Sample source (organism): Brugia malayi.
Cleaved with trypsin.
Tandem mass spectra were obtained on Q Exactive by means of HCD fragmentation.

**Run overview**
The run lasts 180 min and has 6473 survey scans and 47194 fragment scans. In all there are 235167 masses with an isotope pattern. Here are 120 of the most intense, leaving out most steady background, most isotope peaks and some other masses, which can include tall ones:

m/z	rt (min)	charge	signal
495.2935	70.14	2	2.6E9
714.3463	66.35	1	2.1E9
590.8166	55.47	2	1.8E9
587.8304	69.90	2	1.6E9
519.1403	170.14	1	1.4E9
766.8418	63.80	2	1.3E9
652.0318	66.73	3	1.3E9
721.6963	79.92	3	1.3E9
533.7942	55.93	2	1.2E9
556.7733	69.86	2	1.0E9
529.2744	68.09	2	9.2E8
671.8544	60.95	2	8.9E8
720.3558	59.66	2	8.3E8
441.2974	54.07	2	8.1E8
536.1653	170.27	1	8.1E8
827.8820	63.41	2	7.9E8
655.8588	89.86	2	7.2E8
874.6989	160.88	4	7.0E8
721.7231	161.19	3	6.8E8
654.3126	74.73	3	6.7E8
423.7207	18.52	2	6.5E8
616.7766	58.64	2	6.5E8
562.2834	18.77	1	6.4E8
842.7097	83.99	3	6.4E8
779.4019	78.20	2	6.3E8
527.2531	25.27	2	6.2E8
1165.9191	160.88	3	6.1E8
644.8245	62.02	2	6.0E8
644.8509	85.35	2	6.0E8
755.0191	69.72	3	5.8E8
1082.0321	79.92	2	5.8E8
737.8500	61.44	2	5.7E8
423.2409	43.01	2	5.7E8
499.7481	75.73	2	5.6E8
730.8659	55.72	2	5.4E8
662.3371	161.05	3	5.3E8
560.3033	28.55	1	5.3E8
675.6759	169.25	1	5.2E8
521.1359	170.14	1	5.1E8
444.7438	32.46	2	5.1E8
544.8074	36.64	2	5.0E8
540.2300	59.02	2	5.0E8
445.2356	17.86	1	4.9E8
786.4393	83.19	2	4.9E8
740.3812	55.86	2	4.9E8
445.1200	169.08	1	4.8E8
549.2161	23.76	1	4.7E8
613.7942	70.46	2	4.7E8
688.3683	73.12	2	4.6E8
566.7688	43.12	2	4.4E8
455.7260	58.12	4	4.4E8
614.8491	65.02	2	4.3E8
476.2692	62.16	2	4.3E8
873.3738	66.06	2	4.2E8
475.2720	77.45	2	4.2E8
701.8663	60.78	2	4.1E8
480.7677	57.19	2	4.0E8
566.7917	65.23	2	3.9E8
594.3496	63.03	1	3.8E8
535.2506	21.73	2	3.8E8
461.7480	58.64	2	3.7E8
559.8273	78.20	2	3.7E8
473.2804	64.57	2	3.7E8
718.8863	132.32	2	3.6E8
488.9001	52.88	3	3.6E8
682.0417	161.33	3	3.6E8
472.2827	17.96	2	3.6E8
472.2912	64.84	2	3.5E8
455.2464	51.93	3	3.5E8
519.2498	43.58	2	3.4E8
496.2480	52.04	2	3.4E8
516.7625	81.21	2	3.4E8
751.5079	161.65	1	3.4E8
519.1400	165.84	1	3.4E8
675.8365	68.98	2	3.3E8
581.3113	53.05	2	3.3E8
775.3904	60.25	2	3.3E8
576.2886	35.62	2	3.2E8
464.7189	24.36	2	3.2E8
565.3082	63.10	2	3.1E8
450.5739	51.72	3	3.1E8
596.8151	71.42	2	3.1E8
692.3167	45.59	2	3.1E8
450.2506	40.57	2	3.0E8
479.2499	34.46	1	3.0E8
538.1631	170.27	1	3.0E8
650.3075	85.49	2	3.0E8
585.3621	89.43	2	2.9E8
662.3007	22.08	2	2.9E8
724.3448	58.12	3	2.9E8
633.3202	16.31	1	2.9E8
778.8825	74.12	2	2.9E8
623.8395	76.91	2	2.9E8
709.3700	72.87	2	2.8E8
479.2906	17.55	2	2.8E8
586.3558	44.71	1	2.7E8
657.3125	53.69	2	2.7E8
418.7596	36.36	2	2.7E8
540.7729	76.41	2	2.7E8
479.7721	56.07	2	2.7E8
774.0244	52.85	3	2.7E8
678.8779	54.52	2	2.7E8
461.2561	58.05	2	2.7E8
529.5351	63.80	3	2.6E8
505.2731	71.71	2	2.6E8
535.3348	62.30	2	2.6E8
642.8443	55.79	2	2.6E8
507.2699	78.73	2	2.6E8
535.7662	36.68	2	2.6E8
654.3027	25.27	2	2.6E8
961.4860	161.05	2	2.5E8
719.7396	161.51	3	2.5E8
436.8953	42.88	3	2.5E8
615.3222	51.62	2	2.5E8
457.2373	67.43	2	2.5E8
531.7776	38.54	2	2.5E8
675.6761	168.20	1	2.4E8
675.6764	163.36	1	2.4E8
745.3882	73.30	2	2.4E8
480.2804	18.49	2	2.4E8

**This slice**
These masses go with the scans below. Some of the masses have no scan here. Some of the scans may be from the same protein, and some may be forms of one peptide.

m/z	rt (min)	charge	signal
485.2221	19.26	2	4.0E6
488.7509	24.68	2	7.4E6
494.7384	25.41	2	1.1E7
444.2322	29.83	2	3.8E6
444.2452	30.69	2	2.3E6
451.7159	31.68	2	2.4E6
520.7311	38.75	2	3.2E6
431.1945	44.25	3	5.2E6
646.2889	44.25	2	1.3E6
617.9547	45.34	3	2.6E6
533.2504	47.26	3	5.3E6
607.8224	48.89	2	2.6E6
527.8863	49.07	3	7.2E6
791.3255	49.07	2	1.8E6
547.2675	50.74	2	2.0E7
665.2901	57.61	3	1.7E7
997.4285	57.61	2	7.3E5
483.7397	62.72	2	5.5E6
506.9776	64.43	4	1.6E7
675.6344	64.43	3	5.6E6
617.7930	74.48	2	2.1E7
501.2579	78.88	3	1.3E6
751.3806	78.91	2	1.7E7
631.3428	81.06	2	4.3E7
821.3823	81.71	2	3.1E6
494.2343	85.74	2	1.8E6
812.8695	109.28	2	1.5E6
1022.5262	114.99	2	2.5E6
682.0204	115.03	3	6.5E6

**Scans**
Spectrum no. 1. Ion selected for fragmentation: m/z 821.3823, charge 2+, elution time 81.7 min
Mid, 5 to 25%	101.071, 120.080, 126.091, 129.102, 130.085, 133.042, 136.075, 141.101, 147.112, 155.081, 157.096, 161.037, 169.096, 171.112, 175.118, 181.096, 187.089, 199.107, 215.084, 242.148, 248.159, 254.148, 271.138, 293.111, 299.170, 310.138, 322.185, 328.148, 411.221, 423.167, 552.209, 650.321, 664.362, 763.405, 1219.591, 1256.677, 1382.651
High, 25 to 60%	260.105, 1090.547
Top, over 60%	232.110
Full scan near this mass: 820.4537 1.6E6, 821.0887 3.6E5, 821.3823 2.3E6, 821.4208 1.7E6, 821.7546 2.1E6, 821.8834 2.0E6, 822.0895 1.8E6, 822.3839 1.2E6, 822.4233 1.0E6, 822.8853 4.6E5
Candidate peptides:
#1 C(+57.02)VYEPTELAQEFR (very strong)
Protein: NADH dehydrogenase [ubiquinone] iron-sulfur protein 3, mitochondrial (bma-nuo-2, A0A0J9Y918)
Annotated peaks:
Q immonium 101.071
F immonium 120.080
a1 133.042
Y immonium 136.075
PT-CO internal 171.112
y1 175.118
PT-H2O internal 181.096
PT internal 199.107
a2 232.110
b2 260.105
YE internal 293.111
EPT-H2O internal 310.138
y2 322.185
EPT internal 328.148
b3 423.167
b4 552.209
y5 650.321
y6 763.405
y9 1090.547
y10 1219.591
y11 1382.651

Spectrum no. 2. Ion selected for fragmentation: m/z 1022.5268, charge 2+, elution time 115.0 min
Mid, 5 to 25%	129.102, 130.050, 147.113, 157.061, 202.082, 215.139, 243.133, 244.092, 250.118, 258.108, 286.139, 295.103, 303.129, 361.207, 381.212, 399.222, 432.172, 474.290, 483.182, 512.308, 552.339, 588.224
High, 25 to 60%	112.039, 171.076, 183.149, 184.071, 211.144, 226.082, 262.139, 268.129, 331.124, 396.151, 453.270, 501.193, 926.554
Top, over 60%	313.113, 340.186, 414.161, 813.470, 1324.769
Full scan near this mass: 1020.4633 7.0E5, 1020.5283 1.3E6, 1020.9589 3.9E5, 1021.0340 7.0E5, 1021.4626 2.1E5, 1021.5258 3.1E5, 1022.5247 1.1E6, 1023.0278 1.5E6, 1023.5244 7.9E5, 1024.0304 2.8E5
Candidate peptides:
#1 (+42.01)-SNSTSSNPSTLLPLELVDK (very strong)
Protein: U6 snRNA-associated Sm-like protein LSm5 (bma-lsm-5.1, A0A158PWP6)
Annotated peaks:
y1-H2O 129.102
b1 130.050
y1 147.113
LP-CO internal 183.149
NS-H2O internal 184.071
NS internal 202.082
LP internal 211.144
TL internal 215.139
b2-H2O 226.082
LE internal 243.133
b2 244.092
y2 262.139
PST-H2O internal 268.129
PST internal 286.139
a3 303.129
b3-H2O 313.113
b3 331.124
PLE internal 340.186
y3 361.207
PSTL internal 399.222
b4-H2O 414.161
b4 432.172
LPLE internal 453.270
y4 474.290
b5-H2O 501.193
PSTLL internal 512.308
PLELV internal 552.339
b6-H2O 588.224
y7 813.470
y8 926.554
y12 1324.769

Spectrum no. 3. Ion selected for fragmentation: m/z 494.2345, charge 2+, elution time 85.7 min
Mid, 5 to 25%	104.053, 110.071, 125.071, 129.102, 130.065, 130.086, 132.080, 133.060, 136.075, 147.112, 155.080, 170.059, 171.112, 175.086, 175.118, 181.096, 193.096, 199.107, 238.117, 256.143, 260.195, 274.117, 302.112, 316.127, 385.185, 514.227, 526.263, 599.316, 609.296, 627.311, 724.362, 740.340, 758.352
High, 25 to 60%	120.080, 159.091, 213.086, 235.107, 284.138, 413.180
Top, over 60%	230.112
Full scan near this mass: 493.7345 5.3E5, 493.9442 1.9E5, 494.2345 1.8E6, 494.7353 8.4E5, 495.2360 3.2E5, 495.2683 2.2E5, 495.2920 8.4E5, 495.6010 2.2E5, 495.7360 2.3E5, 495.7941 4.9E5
Candidate peptides:
#1 TPWELMPN (very strong)
Protein: NADH dehydrogenase [ubiquinone] iron-sulfur protein 3, mitochondrial (bma-nuo-2, A0A0J9Y918)
Annotated peaks:
M immonium 104.053
y1 133.060
W immonium 159.091
a2 171.112
b2-H2O 181.096
b2 199.107
y2-NH3 213.086
y2 230.112
PW-CO internal 256.143
PW internal 284.138
WE internal 316.127
b3 385.185
PWE internal 413.180
b4 514.227
PWEL internal 526.263
a5 599.316
b5-H2O 609.296
b5 627.311
b6-H2O 740.340
b6 758.352

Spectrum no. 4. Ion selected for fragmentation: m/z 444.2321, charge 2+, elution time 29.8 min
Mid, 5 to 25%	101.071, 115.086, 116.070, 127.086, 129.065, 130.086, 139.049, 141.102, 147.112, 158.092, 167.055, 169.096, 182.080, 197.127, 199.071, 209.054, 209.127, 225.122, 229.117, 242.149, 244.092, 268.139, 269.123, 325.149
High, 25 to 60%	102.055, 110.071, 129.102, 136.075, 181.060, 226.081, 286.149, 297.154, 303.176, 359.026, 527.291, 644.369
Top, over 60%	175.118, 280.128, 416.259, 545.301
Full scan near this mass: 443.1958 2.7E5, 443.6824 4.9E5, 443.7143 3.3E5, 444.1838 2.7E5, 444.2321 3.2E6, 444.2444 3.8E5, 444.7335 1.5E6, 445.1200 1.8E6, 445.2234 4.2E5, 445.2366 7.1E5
Candidate peptides:
#1 ENVELQR (very strong)
Protein: Bm2363, isoform d; Bm2363, isoform e (Bma-ajm-1, A0A4E9EYC4)
Annotated peaks:
Q immonium 101.071
a1 102.055
y1-NH3 158.092
y1 175.118
b2-H2O 226.081
VE internal 229.117
LQ internal 242.149
b2 244.092
y2-NH3 286.149
y2 303.176
b3-H2O 325.149
y3 416.259
y4-H2O 527.291
y4 545.301
y5 644.369

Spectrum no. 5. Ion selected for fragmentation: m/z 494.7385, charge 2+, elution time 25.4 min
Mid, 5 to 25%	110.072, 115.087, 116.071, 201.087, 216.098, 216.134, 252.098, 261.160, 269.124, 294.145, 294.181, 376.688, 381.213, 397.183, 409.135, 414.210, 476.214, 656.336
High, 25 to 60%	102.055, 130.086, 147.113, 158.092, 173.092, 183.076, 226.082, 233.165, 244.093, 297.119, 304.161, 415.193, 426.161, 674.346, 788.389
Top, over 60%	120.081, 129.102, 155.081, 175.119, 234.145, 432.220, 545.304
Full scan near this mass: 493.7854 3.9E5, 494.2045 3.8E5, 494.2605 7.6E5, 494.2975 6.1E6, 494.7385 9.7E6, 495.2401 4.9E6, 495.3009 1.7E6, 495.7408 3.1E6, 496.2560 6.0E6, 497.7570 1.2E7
Candidate peptides:
#1 EANELQER (very strong)
Protein: Bm2363, isoform d; Bm2363, isoform e (Bma-ajm-1, A0A4E9EYC4)
Annotated peaks:
a1 102.055
y1-NH3 158.092
a2 173.092
y1 175.119
b2-H2O 183.076
b2 201.087
NE-CO internal 216.098
NE-H2O internal 226.082
NE internal 244.093
b3-H2O 297.119
y2 304.161
y3-H2O 414.210
y3-NH3 415.193
b4-H2O 426.161
y3 432.220
y4 545.304
y5-H2O 656.336
y5 674.346
y6 788.389

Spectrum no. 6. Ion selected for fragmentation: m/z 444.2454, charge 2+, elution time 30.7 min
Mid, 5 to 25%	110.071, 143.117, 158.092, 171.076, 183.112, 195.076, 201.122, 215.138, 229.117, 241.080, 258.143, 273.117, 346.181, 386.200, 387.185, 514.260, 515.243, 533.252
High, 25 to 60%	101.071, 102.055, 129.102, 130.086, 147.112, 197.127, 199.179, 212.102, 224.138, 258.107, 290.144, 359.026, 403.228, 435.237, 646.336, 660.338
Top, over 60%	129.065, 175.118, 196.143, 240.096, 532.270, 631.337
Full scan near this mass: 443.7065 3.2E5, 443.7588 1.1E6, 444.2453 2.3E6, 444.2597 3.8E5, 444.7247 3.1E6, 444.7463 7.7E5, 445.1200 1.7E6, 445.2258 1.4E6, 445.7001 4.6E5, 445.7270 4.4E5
Candidate peptides:
#1 QLLEQEK (strong)
Protein: Bm2363, isoform d; Bm2363, isoform e (Bma-ajm-1, A0A4E9EYC4)
Annotated peaks:
a1 101.071
E immonium 102.055
y1-H2O 129.102
y1-NH3 130.086
y1 147.112
b2-H2O 224.138
y2-H2O 258.143
y3-H2O 386.200
y3-NH3 387.185
precursor-H2O++ 435.237
y4-H2O 515.243
y4 533.252
y5 646.336

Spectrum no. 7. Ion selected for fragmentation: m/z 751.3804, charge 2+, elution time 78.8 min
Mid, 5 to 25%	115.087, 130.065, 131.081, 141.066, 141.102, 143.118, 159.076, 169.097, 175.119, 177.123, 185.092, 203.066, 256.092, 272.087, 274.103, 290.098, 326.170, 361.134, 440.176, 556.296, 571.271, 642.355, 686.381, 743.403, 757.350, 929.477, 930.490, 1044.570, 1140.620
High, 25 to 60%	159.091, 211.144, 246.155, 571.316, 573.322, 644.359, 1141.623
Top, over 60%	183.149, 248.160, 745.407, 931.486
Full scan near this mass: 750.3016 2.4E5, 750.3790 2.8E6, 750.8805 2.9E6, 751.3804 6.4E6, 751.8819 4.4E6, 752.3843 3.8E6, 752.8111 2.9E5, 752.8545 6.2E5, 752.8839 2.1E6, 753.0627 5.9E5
Candidate peptides:
#1 ASDSPLWTAPLDAR isolated at M+2 (very strong)
Protein: Bm9751 (Bm9751, A0A1I9G6X3)
Annotated peaks:
a2 131.081
b2-H2O 141.066
b2 159.076
W immonium 159.091
y1 175.119
y2 246.155
b3-H2O 256.092
SDS-H2O internal 272.087
b3 274.103
SDS internal 290.098
PLD internal 326.170
b4 361.134
b5-H2O 440.176
b6 571.271
y5 571.316
y6 642.355
y7 743.403
b7 757.350
y8 929.477

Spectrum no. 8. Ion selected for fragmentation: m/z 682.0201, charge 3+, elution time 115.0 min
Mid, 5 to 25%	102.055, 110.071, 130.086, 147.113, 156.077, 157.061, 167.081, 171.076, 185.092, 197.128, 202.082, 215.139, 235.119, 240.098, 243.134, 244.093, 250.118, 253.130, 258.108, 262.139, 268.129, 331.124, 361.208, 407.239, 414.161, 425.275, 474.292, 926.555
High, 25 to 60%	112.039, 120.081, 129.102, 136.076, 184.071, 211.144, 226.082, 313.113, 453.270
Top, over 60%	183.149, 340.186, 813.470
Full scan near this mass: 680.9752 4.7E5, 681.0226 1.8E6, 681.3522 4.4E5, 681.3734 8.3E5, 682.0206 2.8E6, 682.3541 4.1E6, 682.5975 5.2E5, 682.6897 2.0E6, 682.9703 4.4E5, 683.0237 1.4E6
Same neutral mass as scan 2, in a different charge state and at about the same time. Recurring here: scan 2's b2, b3, y1, y2, y3, y4, y7 and y8.
Candidate peptides:
#1 (+42.01)-SNSTSSNPSTLLPLELVDK (strong)
Protein: U6 snRNA-associated Sm-like protein LSm5 (bma-lsm-5.1, A0A158PWP6)
Annotated peaks:
a1 102.055
y1-H2O 129.102
y1-NH3 130.086
y1 147.113
b2-H2O 226.082
b2 244.093
y2 262.139
b3-H2O 313.113
b3 331.124
PLE internal 340.186
y3 361.208
y7++ 407.239
b4-H2O 414.161
TLLP internal 425.275
LPLE internal 453.270
y4 474.292
y7 813.470
y8 926.555

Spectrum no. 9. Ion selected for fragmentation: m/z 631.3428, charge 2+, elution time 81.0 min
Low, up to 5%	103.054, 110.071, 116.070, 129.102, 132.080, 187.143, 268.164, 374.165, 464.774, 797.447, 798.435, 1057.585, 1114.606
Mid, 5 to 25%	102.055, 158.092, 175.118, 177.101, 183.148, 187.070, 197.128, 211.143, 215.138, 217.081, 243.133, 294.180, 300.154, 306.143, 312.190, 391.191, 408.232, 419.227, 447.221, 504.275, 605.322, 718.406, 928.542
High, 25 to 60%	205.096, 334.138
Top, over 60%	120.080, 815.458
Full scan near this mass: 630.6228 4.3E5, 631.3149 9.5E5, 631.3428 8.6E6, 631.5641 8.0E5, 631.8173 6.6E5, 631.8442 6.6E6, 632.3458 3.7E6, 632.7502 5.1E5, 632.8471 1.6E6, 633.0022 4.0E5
Candidate peptides:
#1 FGELPLTLSER (very strong)
Protein: Bm9751 (Bm9751, A0A1I9G6X3)
Annotated peaks:
E immonium 102.055
F immonium 120.080
y1-NH3 158.092
y1 175.118
a2 177.101
LP-CO internal 183.148
GE internal 187.070
LT-CO internal 187.143
LT-H2O internal 197.128
b2 205.096
LP internal 211.143
LT internal 215.138
SE internal 217.081
EL internal 243.133
PLT-H2O internal 294.180
GEL internal 300.154
a3 306.143
PLT internal 312.190
b3 334.138
y3-NH3 374.165
y3 391.191
y7++ 408.232
a4 419.227
b4 447.221
y8++ 464.774
y4 504.275
y5 605.322
y6 718.406
y7-H2O 797.447
y7-NH3 798.435
y7 815.458
y8 928.542
y9 1057.585
y10 1114.606

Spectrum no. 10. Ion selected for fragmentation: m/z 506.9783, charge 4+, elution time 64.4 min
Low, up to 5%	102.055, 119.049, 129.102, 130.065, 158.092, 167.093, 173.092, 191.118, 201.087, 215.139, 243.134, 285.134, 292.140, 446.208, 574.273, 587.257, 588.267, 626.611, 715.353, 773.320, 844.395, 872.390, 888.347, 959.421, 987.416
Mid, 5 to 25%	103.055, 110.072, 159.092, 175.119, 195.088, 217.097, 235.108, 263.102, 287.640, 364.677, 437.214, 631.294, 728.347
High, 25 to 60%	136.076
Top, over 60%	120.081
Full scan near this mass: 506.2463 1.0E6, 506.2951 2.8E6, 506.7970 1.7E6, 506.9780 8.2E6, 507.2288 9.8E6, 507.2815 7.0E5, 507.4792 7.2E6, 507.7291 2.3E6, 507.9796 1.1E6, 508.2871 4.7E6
Candidate peptides:
#1 FDEWRDEGVYPGHFDR (very strong)
Protein: Bm9751 (Bm9751, A0A1I9G6X3)
Annotated peaks:
E immonium 102.055
H immonium 110.072
F immonium 120.081
Y immonium 136.076
y1-NH3 158.092
W immonium 159.092
GH-CO internal 167.093
y1 175.119
GH internal 195.088
a2 235.108
b2 263.102
HF internal 285.134
y4++ 287.640
PGH internal 292.140
y6++ 364.677
y3 437.214
y7++ 446.208
y4 574.273
DEWR internal 587.257
y14+++ 588.267
y15+++ 626.611
y5 631.294
y6 728.347

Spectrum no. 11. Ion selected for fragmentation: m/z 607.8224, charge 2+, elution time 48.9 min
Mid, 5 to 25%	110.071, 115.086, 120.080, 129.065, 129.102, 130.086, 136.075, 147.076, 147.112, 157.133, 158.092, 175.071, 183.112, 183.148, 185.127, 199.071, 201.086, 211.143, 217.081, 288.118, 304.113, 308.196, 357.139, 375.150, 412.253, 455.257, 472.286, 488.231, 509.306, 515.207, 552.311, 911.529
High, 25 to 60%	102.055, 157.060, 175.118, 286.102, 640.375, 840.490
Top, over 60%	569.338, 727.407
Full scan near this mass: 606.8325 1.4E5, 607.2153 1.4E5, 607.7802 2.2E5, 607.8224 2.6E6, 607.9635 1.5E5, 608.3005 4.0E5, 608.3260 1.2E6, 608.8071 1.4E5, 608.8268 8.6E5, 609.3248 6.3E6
Candidate peptides:
#1 SSEALSAPPLSR (very strong)
Protein: Bm2363, isoform d; Bm2363, isoform e (Bma-ajm-1, A0A4E9EYC4)
Annotated peaks:
E immonium 102.055
a2 147.076
b2-H2O 157.060
AL-CO internal 157.133
y1-NH3 158.092
b2 175.071
y1 175.118
PL-CO internal 183.148
AL internal 185.127
SE-H2O internal 199.071
EA internal 201.086
PL internal 211.143
SE internal 217.081
b3-H2O 286.102
SEA internal 288.118
b3 304.113
PPL internal 308.196
b4-H2O 357.139
b4 375.150
y4-NH3 455.257
y4 472.286
b5 488.231
y5-NH3 552.311
y5 569.338
y6 640.375
y7 727.407
y8 840.490
y9 911.529

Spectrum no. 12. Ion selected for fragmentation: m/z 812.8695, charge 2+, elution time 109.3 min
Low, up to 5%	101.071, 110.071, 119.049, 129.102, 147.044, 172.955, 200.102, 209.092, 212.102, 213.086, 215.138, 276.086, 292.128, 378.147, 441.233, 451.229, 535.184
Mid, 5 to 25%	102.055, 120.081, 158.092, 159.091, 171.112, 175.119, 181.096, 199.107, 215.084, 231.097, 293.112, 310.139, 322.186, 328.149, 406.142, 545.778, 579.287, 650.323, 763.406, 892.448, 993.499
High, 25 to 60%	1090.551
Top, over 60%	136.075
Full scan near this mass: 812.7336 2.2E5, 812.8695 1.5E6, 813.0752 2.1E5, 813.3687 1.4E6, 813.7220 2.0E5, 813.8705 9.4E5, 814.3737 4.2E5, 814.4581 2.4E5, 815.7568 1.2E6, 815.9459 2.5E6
Compared with scan 1, this peptide measures about 17.03 Da lighter. The peaks in common include that scan's y1, y2, y5, y6 and y9. Moved by the same mass: that scan's b3 to 406.142, b4 to 535.184.
Candidate peptides:
#1 C(+39.99)VYEPTELAQEFR (moderate)
Protein: NADH dehydrogenase [ubiquinone] iron-sulfur protein 3, mitochondrial (bma-nuo-2, A0A0J9Y918), if the peptide is right
Annotated peaks:
Q immonium 101.071
E immonium 102.055
F immonium 120.081
Y immonium 136.075
y1-NH3 158.092
PT-CO internal 171.112
y1 175.119
PT-H2O internal 181.096
PT internal 199.107
AQ internal 200.102
TE-H2O internal 213.086
a2 215.084
TE internal 231.097
YE internal 293.112
EPT-H2O internal 310.139
y2 322.186
EPT internal 328.149
a3 378.147
b3 406.142
PTEL internal 441.233
y3 451.229
b4 535.184
y9++ 545.778
y4 579.287
y5 650.323
y6 763.406
y7 892.448
y8 993.499
y9 1090.551

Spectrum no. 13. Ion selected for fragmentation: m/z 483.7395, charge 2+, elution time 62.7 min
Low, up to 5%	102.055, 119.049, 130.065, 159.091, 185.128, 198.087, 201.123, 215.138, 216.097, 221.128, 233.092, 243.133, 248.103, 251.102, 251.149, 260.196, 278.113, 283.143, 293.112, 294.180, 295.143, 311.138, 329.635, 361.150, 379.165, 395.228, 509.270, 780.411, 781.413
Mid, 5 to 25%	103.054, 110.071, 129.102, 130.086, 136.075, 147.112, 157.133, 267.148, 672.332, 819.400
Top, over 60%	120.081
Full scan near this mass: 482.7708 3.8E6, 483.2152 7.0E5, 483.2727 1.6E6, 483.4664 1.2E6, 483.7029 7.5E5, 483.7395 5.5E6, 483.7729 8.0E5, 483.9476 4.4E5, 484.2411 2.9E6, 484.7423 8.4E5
Candidate peptides:
#1 FFYNTFK (very strong)
Protein: Bm9751 (Bm9751, A0A1I9G6X3)
Annotated peaks:
F immonium 120.081
y1-H2O 129.102
y1-NH3 130.086
Y immonium 136.075
y1 147.112
NT-H2O internal 198.087
NT internal 216.097
a2 267.148
YN internal 278.113
FY-CO internal 283.143
y2 294.180
b2 295.143
FY internal 311.138
y3 395.228
y4 509.270
y5 672.332
y6 819.400

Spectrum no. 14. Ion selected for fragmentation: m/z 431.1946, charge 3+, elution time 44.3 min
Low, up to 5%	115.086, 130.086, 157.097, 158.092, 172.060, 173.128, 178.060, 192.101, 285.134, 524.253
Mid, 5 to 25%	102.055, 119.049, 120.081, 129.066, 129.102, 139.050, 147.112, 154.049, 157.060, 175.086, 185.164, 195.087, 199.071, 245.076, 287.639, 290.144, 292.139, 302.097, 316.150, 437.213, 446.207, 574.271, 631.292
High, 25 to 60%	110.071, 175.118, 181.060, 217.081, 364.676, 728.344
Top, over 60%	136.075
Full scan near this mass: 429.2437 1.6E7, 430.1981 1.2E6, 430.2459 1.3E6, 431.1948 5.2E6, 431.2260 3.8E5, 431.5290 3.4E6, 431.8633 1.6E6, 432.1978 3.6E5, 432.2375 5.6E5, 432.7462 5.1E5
Against scan 10, the neutral mass is about 733.32 Da lighter. The peaks in common include scan 10's y1, y3, y4, y4++, y5, y6, y6++ and y7++.
Candidate peptides:
#1 DEGVYPGHFDR (very strong)
Protein: Bm9751 (Bm9751, A0A1I9G6X3)
Annotated peaks:
E immonium 102.055
H immonium 110.071
F immonium 120.081
GV-CO internal 129.102
Y immonium 136.075
GV internal 157.097
y1-NH3 158.092
y1 175.118
GH internal 195.087
a2 217.081
b2 245.076
HF internal 285.134
y4++ 287.639
y2 290.144
PGH internal 292.139
b3 302.097
y5++ 316.150
y6++ 364.676
y3 437.213
y7++ 446.207
y9++ 524.253
y4 574.271
y5 631.292
y6 728.344

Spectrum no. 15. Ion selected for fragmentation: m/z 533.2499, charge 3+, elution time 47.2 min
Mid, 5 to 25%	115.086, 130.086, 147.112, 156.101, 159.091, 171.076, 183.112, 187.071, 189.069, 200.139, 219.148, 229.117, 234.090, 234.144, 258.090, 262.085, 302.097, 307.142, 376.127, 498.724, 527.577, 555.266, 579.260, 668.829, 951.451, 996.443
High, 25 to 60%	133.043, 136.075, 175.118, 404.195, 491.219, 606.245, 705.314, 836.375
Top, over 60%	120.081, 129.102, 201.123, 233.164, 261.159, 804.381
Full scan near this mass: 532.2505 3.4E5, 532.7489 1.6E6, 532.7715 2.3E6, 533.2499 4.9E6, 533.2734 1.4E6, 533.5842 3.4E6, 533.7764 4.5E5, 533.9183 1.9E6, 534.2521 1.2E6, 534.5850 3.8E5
Candidate peptides:
#1 C(+57.02)TNLLGEDYKPC(+57.02)K (very strong)
Protein: Bm9751 (Bm9751, A0A1I9G6X3)
Annotated peaks:
y1-H2O 129.102
y1-NH3 130.086
a1 133.043
Y immonium 136.075
y1 147.112
a2 234.090
b2 262.085
GED internal 302.097
y2 307.142
b3 376.127
y3 404.195
y8++ 498.724
precursor-NH3+++ 527.577
y9++ 555.266
y11++ 668.829
y8 996.443

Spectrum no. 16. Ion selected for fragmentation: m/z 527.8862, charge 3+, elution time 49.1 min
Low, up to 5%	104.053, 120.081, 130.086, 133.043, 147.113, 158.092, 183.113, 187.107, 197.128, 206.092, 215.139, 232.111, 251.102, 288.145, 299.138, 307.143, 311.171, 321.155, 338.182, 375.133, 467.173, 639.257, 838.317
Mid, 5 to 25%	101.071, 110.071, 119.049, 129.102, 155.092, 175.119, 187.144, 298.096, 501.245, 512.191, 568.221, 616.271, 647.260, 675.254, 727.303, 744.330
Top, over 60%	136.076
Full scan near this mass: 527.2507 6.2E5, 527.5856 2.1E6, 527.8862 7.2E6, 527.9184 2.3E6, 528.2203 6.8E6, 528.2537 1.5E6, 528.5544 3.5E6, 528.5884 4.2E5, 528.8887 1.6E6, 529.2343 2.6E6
Candidate peptides:
#1 HC(+57.02)VDYYQDYYR (very strong)
Protein: Bm9751 (Bm9751, A0A1I9G6X3)
Annotated peaks:
Q immonium 101.071
H immonium 110.071
C(cam) immonium 133.043
Y immonium 136.076
y1-NH3 158.092
y1 175.119
b2 298.096
y2-NH3 321.155
y2 338.182
C(+57.02)VD internal 375.133
y3 501.245
b4 512.191
y4 616.271
a5 647.260
b5 675.254
y5-NH3 727.303
y5 744.330
b6 838.317

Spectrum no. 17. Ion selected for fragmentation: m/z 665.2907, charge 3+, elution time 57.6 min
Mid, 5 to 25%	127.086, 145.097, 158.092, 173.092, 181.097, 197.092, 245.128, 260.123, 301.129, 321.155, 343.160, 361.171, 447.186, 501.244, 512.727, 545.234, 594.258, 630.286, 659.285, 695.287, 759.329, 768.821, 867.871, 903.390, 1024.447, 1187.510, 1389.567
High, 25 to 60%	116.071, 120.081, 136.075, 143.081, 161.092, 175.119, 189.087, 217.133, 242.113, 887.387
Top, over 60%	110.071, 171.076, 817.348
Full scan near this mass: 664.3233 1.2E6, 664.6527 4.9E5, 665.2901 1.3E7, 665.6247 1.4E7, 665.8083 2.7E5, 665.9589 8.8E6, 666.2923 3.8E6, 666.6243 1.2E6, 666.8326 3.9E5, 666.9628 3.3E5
Candidate peptides:
#1 STATPFSDYHQEEYYR (very strong)
Protein: Bm2363, isoform d; Bm2363, isoform e (Bma-ajm-1, A0A4E9EYC4)
Annotated peaks:
H immonium 110.071
F immonium 120.081
Y immonium 136.075
TA-CO internal 145.097
y1-NH3 158.092
a2 161.092
b2-H2O 171.076
TA internal 173.092
y1 175.119
b2 189.087
PF-CO internal 217.133
b3-H2O 242.113
PF internal 245.128
b3 260.123
YH internal 301.129
y2-NH3 321.155
b4-H2O 343.160
b4 361.171
PFSD internal 447.186
y3 501.244
y7++ 512.727
b10-H2O++ 545.234
y8++ 594.258
y4 630.286
precursor-H2O+++ 659.285
y10++ 695.287
y5 759.329
y11++ 768.821
y12++ 817.348
y13++ 867.871
y6 887.387
y14++ 903.390
y7 1024.447
y8 1187.510
y10 1389.567

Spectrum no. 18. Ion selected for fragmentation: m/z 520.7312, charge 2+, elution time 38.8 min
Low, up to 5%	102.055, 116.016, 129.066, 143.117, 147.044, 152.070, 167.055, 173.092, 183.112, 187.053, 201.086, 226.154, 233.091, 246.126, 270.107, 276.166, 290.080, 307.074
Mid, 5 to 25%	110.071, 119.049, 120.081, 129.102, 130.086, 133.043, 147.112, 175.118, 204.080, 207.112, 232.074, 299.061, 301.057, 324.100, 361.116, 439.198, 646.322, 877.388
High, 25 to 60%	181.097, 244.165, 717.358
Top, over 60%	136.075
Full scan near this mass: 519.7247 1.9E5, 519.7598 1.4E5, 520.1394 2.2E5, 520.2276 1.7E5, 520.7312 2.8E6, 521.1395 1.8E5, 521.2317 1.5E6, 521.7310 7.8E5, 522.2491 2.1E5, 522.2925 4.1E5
Candidate peptides:
#1 YC(+57.02)AEC(+57.02)LPK (very strong)
Protein: NADH dehydrogenase [ubiquinone] iron-sulfur protein 3, mitochondrial (bma-nuo-2, A0A0J9Y918)
Annotated peaks:
E immonium 102.055
y1-H2O 129.102
y1-NH3 130.086
C(cam) immonium 133.043
Y immonium 136.075
y1 147.112
AE-CO internal 173.092
AE internal 201.086
C(+57.02)A-CO internal 204.080
y2-H2O 226.154
C(+57.02)A internal 232.074
y2 244.165
EC(+57.02) internal 290.080
b2 324.100
C(+57.02)AE internal 361.116
y7++ 439.198
y5 646.322
y6 717.358
y7 877.388

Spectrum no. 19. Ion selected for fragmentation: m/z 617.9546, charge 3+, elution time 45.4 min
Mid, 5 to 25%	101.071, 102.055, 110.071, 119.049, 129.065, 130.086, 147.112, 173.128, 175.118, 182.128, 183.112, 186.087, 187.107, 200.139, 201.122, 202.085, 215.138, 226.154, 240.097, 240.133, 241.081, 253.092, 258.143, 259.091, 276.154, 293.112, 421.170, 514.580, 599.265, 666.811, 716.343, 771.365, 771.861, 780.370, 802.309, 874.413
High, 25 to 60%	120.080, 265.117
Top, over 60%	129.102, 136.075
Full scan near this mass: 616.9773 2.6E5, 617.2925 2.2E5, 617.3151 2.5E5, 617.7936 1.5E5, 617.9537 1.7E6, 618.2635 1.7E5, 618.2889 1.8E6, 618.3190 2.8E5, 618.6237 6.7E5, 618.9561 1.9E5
Candidate peptides:
#1 YEQVSLEEPKEEDEK (strong)
Protein: NADH dehydrogenase [ubiquinone] iron-sulfur protein 3, mitochondrial (bma-nuo-2, A0A0J9Y918)
Annotated peaks:
Q immonium 101.071
E immonium 102.055
y1-H2O 129.102
y1-NH3 130.086
Y immonium 136.075
y1 147.112
SL-CO internal 173.128
SL-H2O internal 183.112
VS internal 187.107
SL internal 201.122
PK internal 226.154
EE-H2O internal 241.081
y2-H2O 258.143
EE internal 259.091
a2 265.117
y2 276.154
b2 293.112
b3 421.170
PKEED internal 599.265
b11++ 666.811
y12++ 716.343
y13-H2O++ 771.365
y13-NH3++ 771.861
y13++ 780.370
y7 874.413

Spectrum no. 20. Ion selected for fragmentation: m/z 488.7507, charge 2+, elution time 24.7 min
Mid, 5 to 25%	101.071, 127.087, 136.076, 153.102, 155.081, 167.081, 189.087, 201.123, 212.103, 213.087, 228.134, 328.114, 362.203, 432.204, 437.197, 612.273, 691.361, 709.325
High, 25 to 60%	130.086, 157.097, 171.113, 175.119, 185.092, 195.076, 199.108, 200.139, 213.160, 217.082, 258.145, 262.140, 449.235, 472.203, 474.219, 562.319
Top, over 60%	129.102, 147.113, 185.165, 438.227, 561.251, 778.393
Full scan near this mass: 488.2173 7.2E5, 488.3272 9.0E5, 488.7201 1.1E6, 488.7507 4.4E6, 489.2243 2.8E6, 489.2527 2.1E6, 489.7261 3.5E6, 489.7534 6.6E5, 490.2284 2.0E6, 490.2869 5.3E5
Candidate peptides:
#1 TPSELSSQK (very strong)
Protein: Bm2363, isoform d; Bm2363, isoform e (Bma-ajm-1, A0A4E9EYC4)
Annotated peaks:
Q immonium 101.071
y1-H2O 129.102
y1-NH3 130.086
y1 147.113
a2 171.113
b2 199.108
a3 258.145
y3 362.203
y4-NH3 432.204
y8++ 438.227
y4 449.235
y5 562.319
y6 691.361
y7 778.393

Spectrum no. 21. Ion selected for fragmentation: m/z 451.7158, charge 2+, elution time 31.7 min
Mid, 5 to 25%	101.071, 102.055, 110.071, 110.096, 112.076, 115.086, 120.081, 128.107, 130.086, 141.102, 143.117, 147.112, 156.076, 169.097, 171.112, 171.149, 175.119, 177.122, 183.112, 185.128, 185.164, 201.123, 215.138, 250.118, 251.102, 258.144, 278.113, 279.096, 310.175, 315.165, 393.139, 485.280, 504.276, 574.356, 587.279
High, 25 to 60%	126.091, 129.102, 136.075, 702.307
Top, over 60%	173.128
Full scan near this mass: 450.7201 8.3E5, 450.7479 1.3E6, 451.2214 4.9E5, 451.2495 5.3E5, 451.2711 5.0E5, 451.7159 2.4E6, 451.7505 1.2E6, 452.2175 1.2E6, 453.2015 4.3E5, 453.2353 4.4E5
Candidate peptides:
#1 TVDYNYK (strong)
Protein: Bm2363, isoform d; Bm2363, isoform e (Bma-ajm-1, A0A4E9EYC4)
Annotated peaks:
y1-H2O 129.102
y1-NH3 130.086
Y immonium 136.075
y1 147.112
a2 173.128
b2-H2O 183.112
b2 201.123
YN-CO internal 250.118
DY-CO internal 251.102
YN internal 278.113
DY internal 279.096
y2 310.175
DYN internal 393.139
y4 587.279
y5 702.307

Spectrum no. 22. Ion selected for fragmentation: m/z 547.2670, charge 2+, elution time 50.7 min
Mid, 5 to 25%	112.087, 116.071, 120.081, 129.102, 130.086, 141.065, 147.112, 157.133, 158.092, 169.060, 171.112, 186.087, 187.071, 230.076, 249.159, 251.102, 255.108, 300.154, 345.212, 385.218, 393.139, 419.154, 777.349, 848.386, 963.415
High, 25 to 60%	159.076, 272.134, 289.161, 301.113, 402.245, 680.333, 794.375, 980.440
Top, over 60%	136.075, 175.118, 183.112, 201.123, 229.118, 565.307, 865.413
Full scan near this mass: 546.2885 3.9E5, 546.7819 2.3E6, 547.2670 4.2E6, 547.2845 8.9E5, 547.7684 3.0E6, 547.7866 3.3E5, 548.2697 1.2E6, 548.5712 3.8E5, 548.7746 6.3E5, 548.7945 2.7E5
Candidate peptides:
#1 LDANDYLNR (very strong)
Protein: Bm9751 (Bm9751, A0A1I9G6X3)
Annotated peaks:
R-NH3 immonium 112.087
Y immonium 136.075
y1-NH3 158.092
DA-CO internal 159.076
y1 175.118
AN internal 186.087
DA internal 187.071
a2 201.123
b2 229.118
ND internal 230.076
y2-NH3 272.134
y2 289.161
b3 300.154
DAN internal 301.113
y3-NH3 385.218
NDY internal 393.139
y3 402.245
y4 565.307
y5 680.333
y6-NH3 777.349
y6 794.375
y7-NH3 848.386
y7 865.413
y8-NH3 963.415
y8 980.440

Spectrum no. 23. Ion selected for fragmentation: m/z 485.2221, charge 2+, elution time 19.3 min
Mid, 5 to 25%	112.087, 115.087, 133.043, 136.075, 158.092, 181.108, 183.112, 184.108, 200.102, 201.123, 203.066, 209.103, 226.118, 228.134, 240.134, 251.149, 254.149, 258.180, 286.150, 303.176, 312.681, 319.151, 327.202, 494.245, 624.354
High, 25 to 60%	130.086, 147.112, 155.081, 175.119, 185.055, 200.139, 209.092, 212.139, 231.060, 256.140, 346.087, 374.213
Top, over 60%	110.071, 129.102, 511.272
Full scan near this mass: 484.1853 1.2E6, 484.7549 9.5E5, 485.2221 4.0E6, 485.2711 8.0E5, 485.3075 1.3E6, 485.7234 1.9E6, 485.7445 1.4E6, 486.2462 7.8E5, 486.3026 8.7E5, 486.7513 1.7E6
Candidate peptides:
#1 DDDIHAQR (very strong)
Protein: Bm2363, isoform d; Bm2363, isoform e (Bma-ajm-1, A0A4E9EYC4)
Annotated peaks:
H immonium 110.071
R-NH3 immonium 112.087
y1-NH3 158.092
y1 175.119
HA-CO internal 181.108
AQ internal 200.102
a2 203.066
HA internal 209.103
b2 231.060
IH internal 251.149
y4++ 256.140
y2-NH3 286.150
y2 303.176
y5++ 312.681
b3 346.087
y3 374.213
y4-NH3 494.245
y4 511.272
y5 624.354

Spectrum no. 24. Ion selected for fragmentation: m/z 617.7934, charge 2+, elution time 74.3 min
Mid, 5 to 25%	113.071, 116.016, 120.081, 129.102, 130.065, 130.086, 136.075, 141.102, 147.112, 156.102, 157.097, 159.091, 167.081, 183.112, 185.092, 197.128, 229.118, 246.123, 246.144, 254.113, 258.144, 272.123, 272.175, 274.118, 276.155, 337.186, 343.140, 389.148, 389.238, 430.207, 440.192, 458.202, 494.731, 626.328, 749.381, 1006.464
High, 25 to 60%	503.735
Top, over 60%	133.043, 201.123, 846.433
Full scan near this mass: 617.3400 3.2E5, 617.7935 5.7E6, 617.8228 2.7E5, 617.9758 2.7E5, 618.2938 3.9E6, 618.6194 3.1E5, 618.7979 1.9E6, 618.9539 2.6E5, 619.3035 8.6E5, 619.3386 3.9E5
Candidate peptides:
#1 DLC(+57.02)PSSWIEK (very strong)
Protein: Bm9751 (Bm9751, A0A1I9G6X3)
Annotated peaks:
y1-H2O 129.102
y1-NH3 130.086
C(cam) immonium 133.043
y1 147.112
PS-CO internal 157.097
W immonium 159.091
PS-H2O internal 167.081
PS internal 185.092
a2 201.123
b2 229.118
SW-CO internal 246.123
PSS-H2O internal 254.113
y2-H2O 258.144
PSS internal 272.123
SW internal 274.118
y2 276.155
b3 389.148
y3 389.238
LC(+57.02)PS internal 458.202
y8-H2O++ 494.731
y8++ 503.735
y6 749.381
y7 846.433
y8 1006.464

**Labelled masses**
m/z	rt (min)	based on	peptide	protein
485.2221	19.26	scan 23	DDDIHAQR	Bma-ajm-1
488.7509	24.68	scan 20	TPSELSSQK	Bma-ajm-1
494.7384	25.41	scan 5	EANELQER	Bma-ajm-1
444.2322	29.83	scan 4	ENVELQR	Bma-ajm-1
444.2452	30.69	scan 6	QLLEQEK	Bma-ajm-1
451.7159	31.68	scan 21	TVDYNYK	Bma-ajm-1
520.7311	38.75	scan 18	YC(+57.02)AEC(+57.02)LPK	bma-nuo-2
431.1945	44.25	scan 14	DEGVYPGHFDR	Bm9751 (A0A1I9G6X3)
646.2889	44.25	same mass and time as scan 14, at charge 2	DEGVYPGHFDR	Bm9751 (A0A1I9G6X3)
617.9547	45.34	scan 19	YEQVSLEEPKEEDEK	bma-nuo-2
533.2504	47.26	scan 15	C(+57.02)TNLLGEDYKPC(+57.02)K	Bm9751 (A0A1I9G6X3)
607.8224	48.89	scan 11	SSEALSAPPLSR	Bma-ajm-1
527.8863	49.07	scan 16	HC(+57.02)VDYYQDYYR	Bm9751 (A0A1I9G6X3)
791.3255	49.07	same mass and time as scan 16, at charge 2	HC(+57.02)VDYYQDYYR	Bm9751 (A0A1I9G6X3)
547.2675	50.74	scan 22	LDANDYLNR	Bm9751 (A0A1I9G6X3)
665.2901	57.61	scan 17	STATPFSDYHQEEYYR	Bma-ajm-1
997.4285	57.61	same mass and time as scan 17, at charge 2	STATPFSDYHQEEYYR	Bma-ajm-1
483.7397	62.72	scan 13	FFYNTFK	Bm9751 (A0A1I9G6X3)
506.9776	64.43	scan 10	FDEWRDEGVYPGHFDR	Bm9751 (A0A1I9G6X3)
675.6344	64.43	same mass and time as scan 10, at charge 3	FDEWRDEGVYPGHFDR	Bm9751 (A0A1I9G6X3)
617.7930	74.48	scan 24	DLC(+57.02)PSSWIEK	Bm9751 (A0A1I9G6X3)
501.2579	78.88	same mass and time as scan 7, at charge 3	ASDSPLWTAPLDAR isolated at M+2	Bm9751 (A0A1I9G6X3)
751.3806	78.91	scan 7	ASDSPLWTAPLDAR isolated at M+2	Bm9751 (A0A1I9G6X3)
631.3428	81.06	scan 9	FGELPLTLSER	Bm9751 (A0A1I9G6X3)
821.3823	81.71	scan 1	C(+57.02)VYEPTELAQEFR	bma-nuo-2
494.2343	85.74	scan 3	TPWELMPN	bma-nuo-2
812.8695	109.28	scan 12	C(+39.99)VYEPTELAQEFR (uncertain)	bma-nuo-2, if the peptide is right
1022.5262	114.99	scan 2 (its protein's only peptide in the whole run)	(+42.01)-SNSTSSNPSTLLPLELVDK	bma-lsm-5.1 (rests on one peptide)
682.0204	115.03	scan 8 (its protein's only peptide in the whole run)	(+42.01)-SNSTSSNPSTLLPLELVDK	bma-lsm-5.1 (rests on one peptide)

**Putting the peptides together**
- Scans 1, 3, 18 and 19: 4 peptides of NADH dehydrogenase [ubiquinone] iron-sulfur protein 3, mitochondrial (bma-nuo-2, A0A0J9Y918). These scans cover residues 62-69, 217-229, 235-242 and 252-266 of its 269 residues. Scan 12 may belong here too.
- Scans 4, 5, 6, 11, 17, 20, 21 and 23: 8 peptides of Bm2363, isoform d; Bm2363, isoform e (Bma-ajm-1, A0A4E9EYC4). These scans cover residues 676-684, 693-700, 732-747, 759-770, 795-801, 883-889, 1211-1218 and 1239-1245 of its 2105 residues.
- Scans 7, 9, 10, 13, 14, 15, 16, 22 and 24: 9 peptides of Bm9751 (Bm9751, A0A1I9G6X3). These scans cover residues 20-30, 34-42, 61-74 and 83-139 of its 139 residues.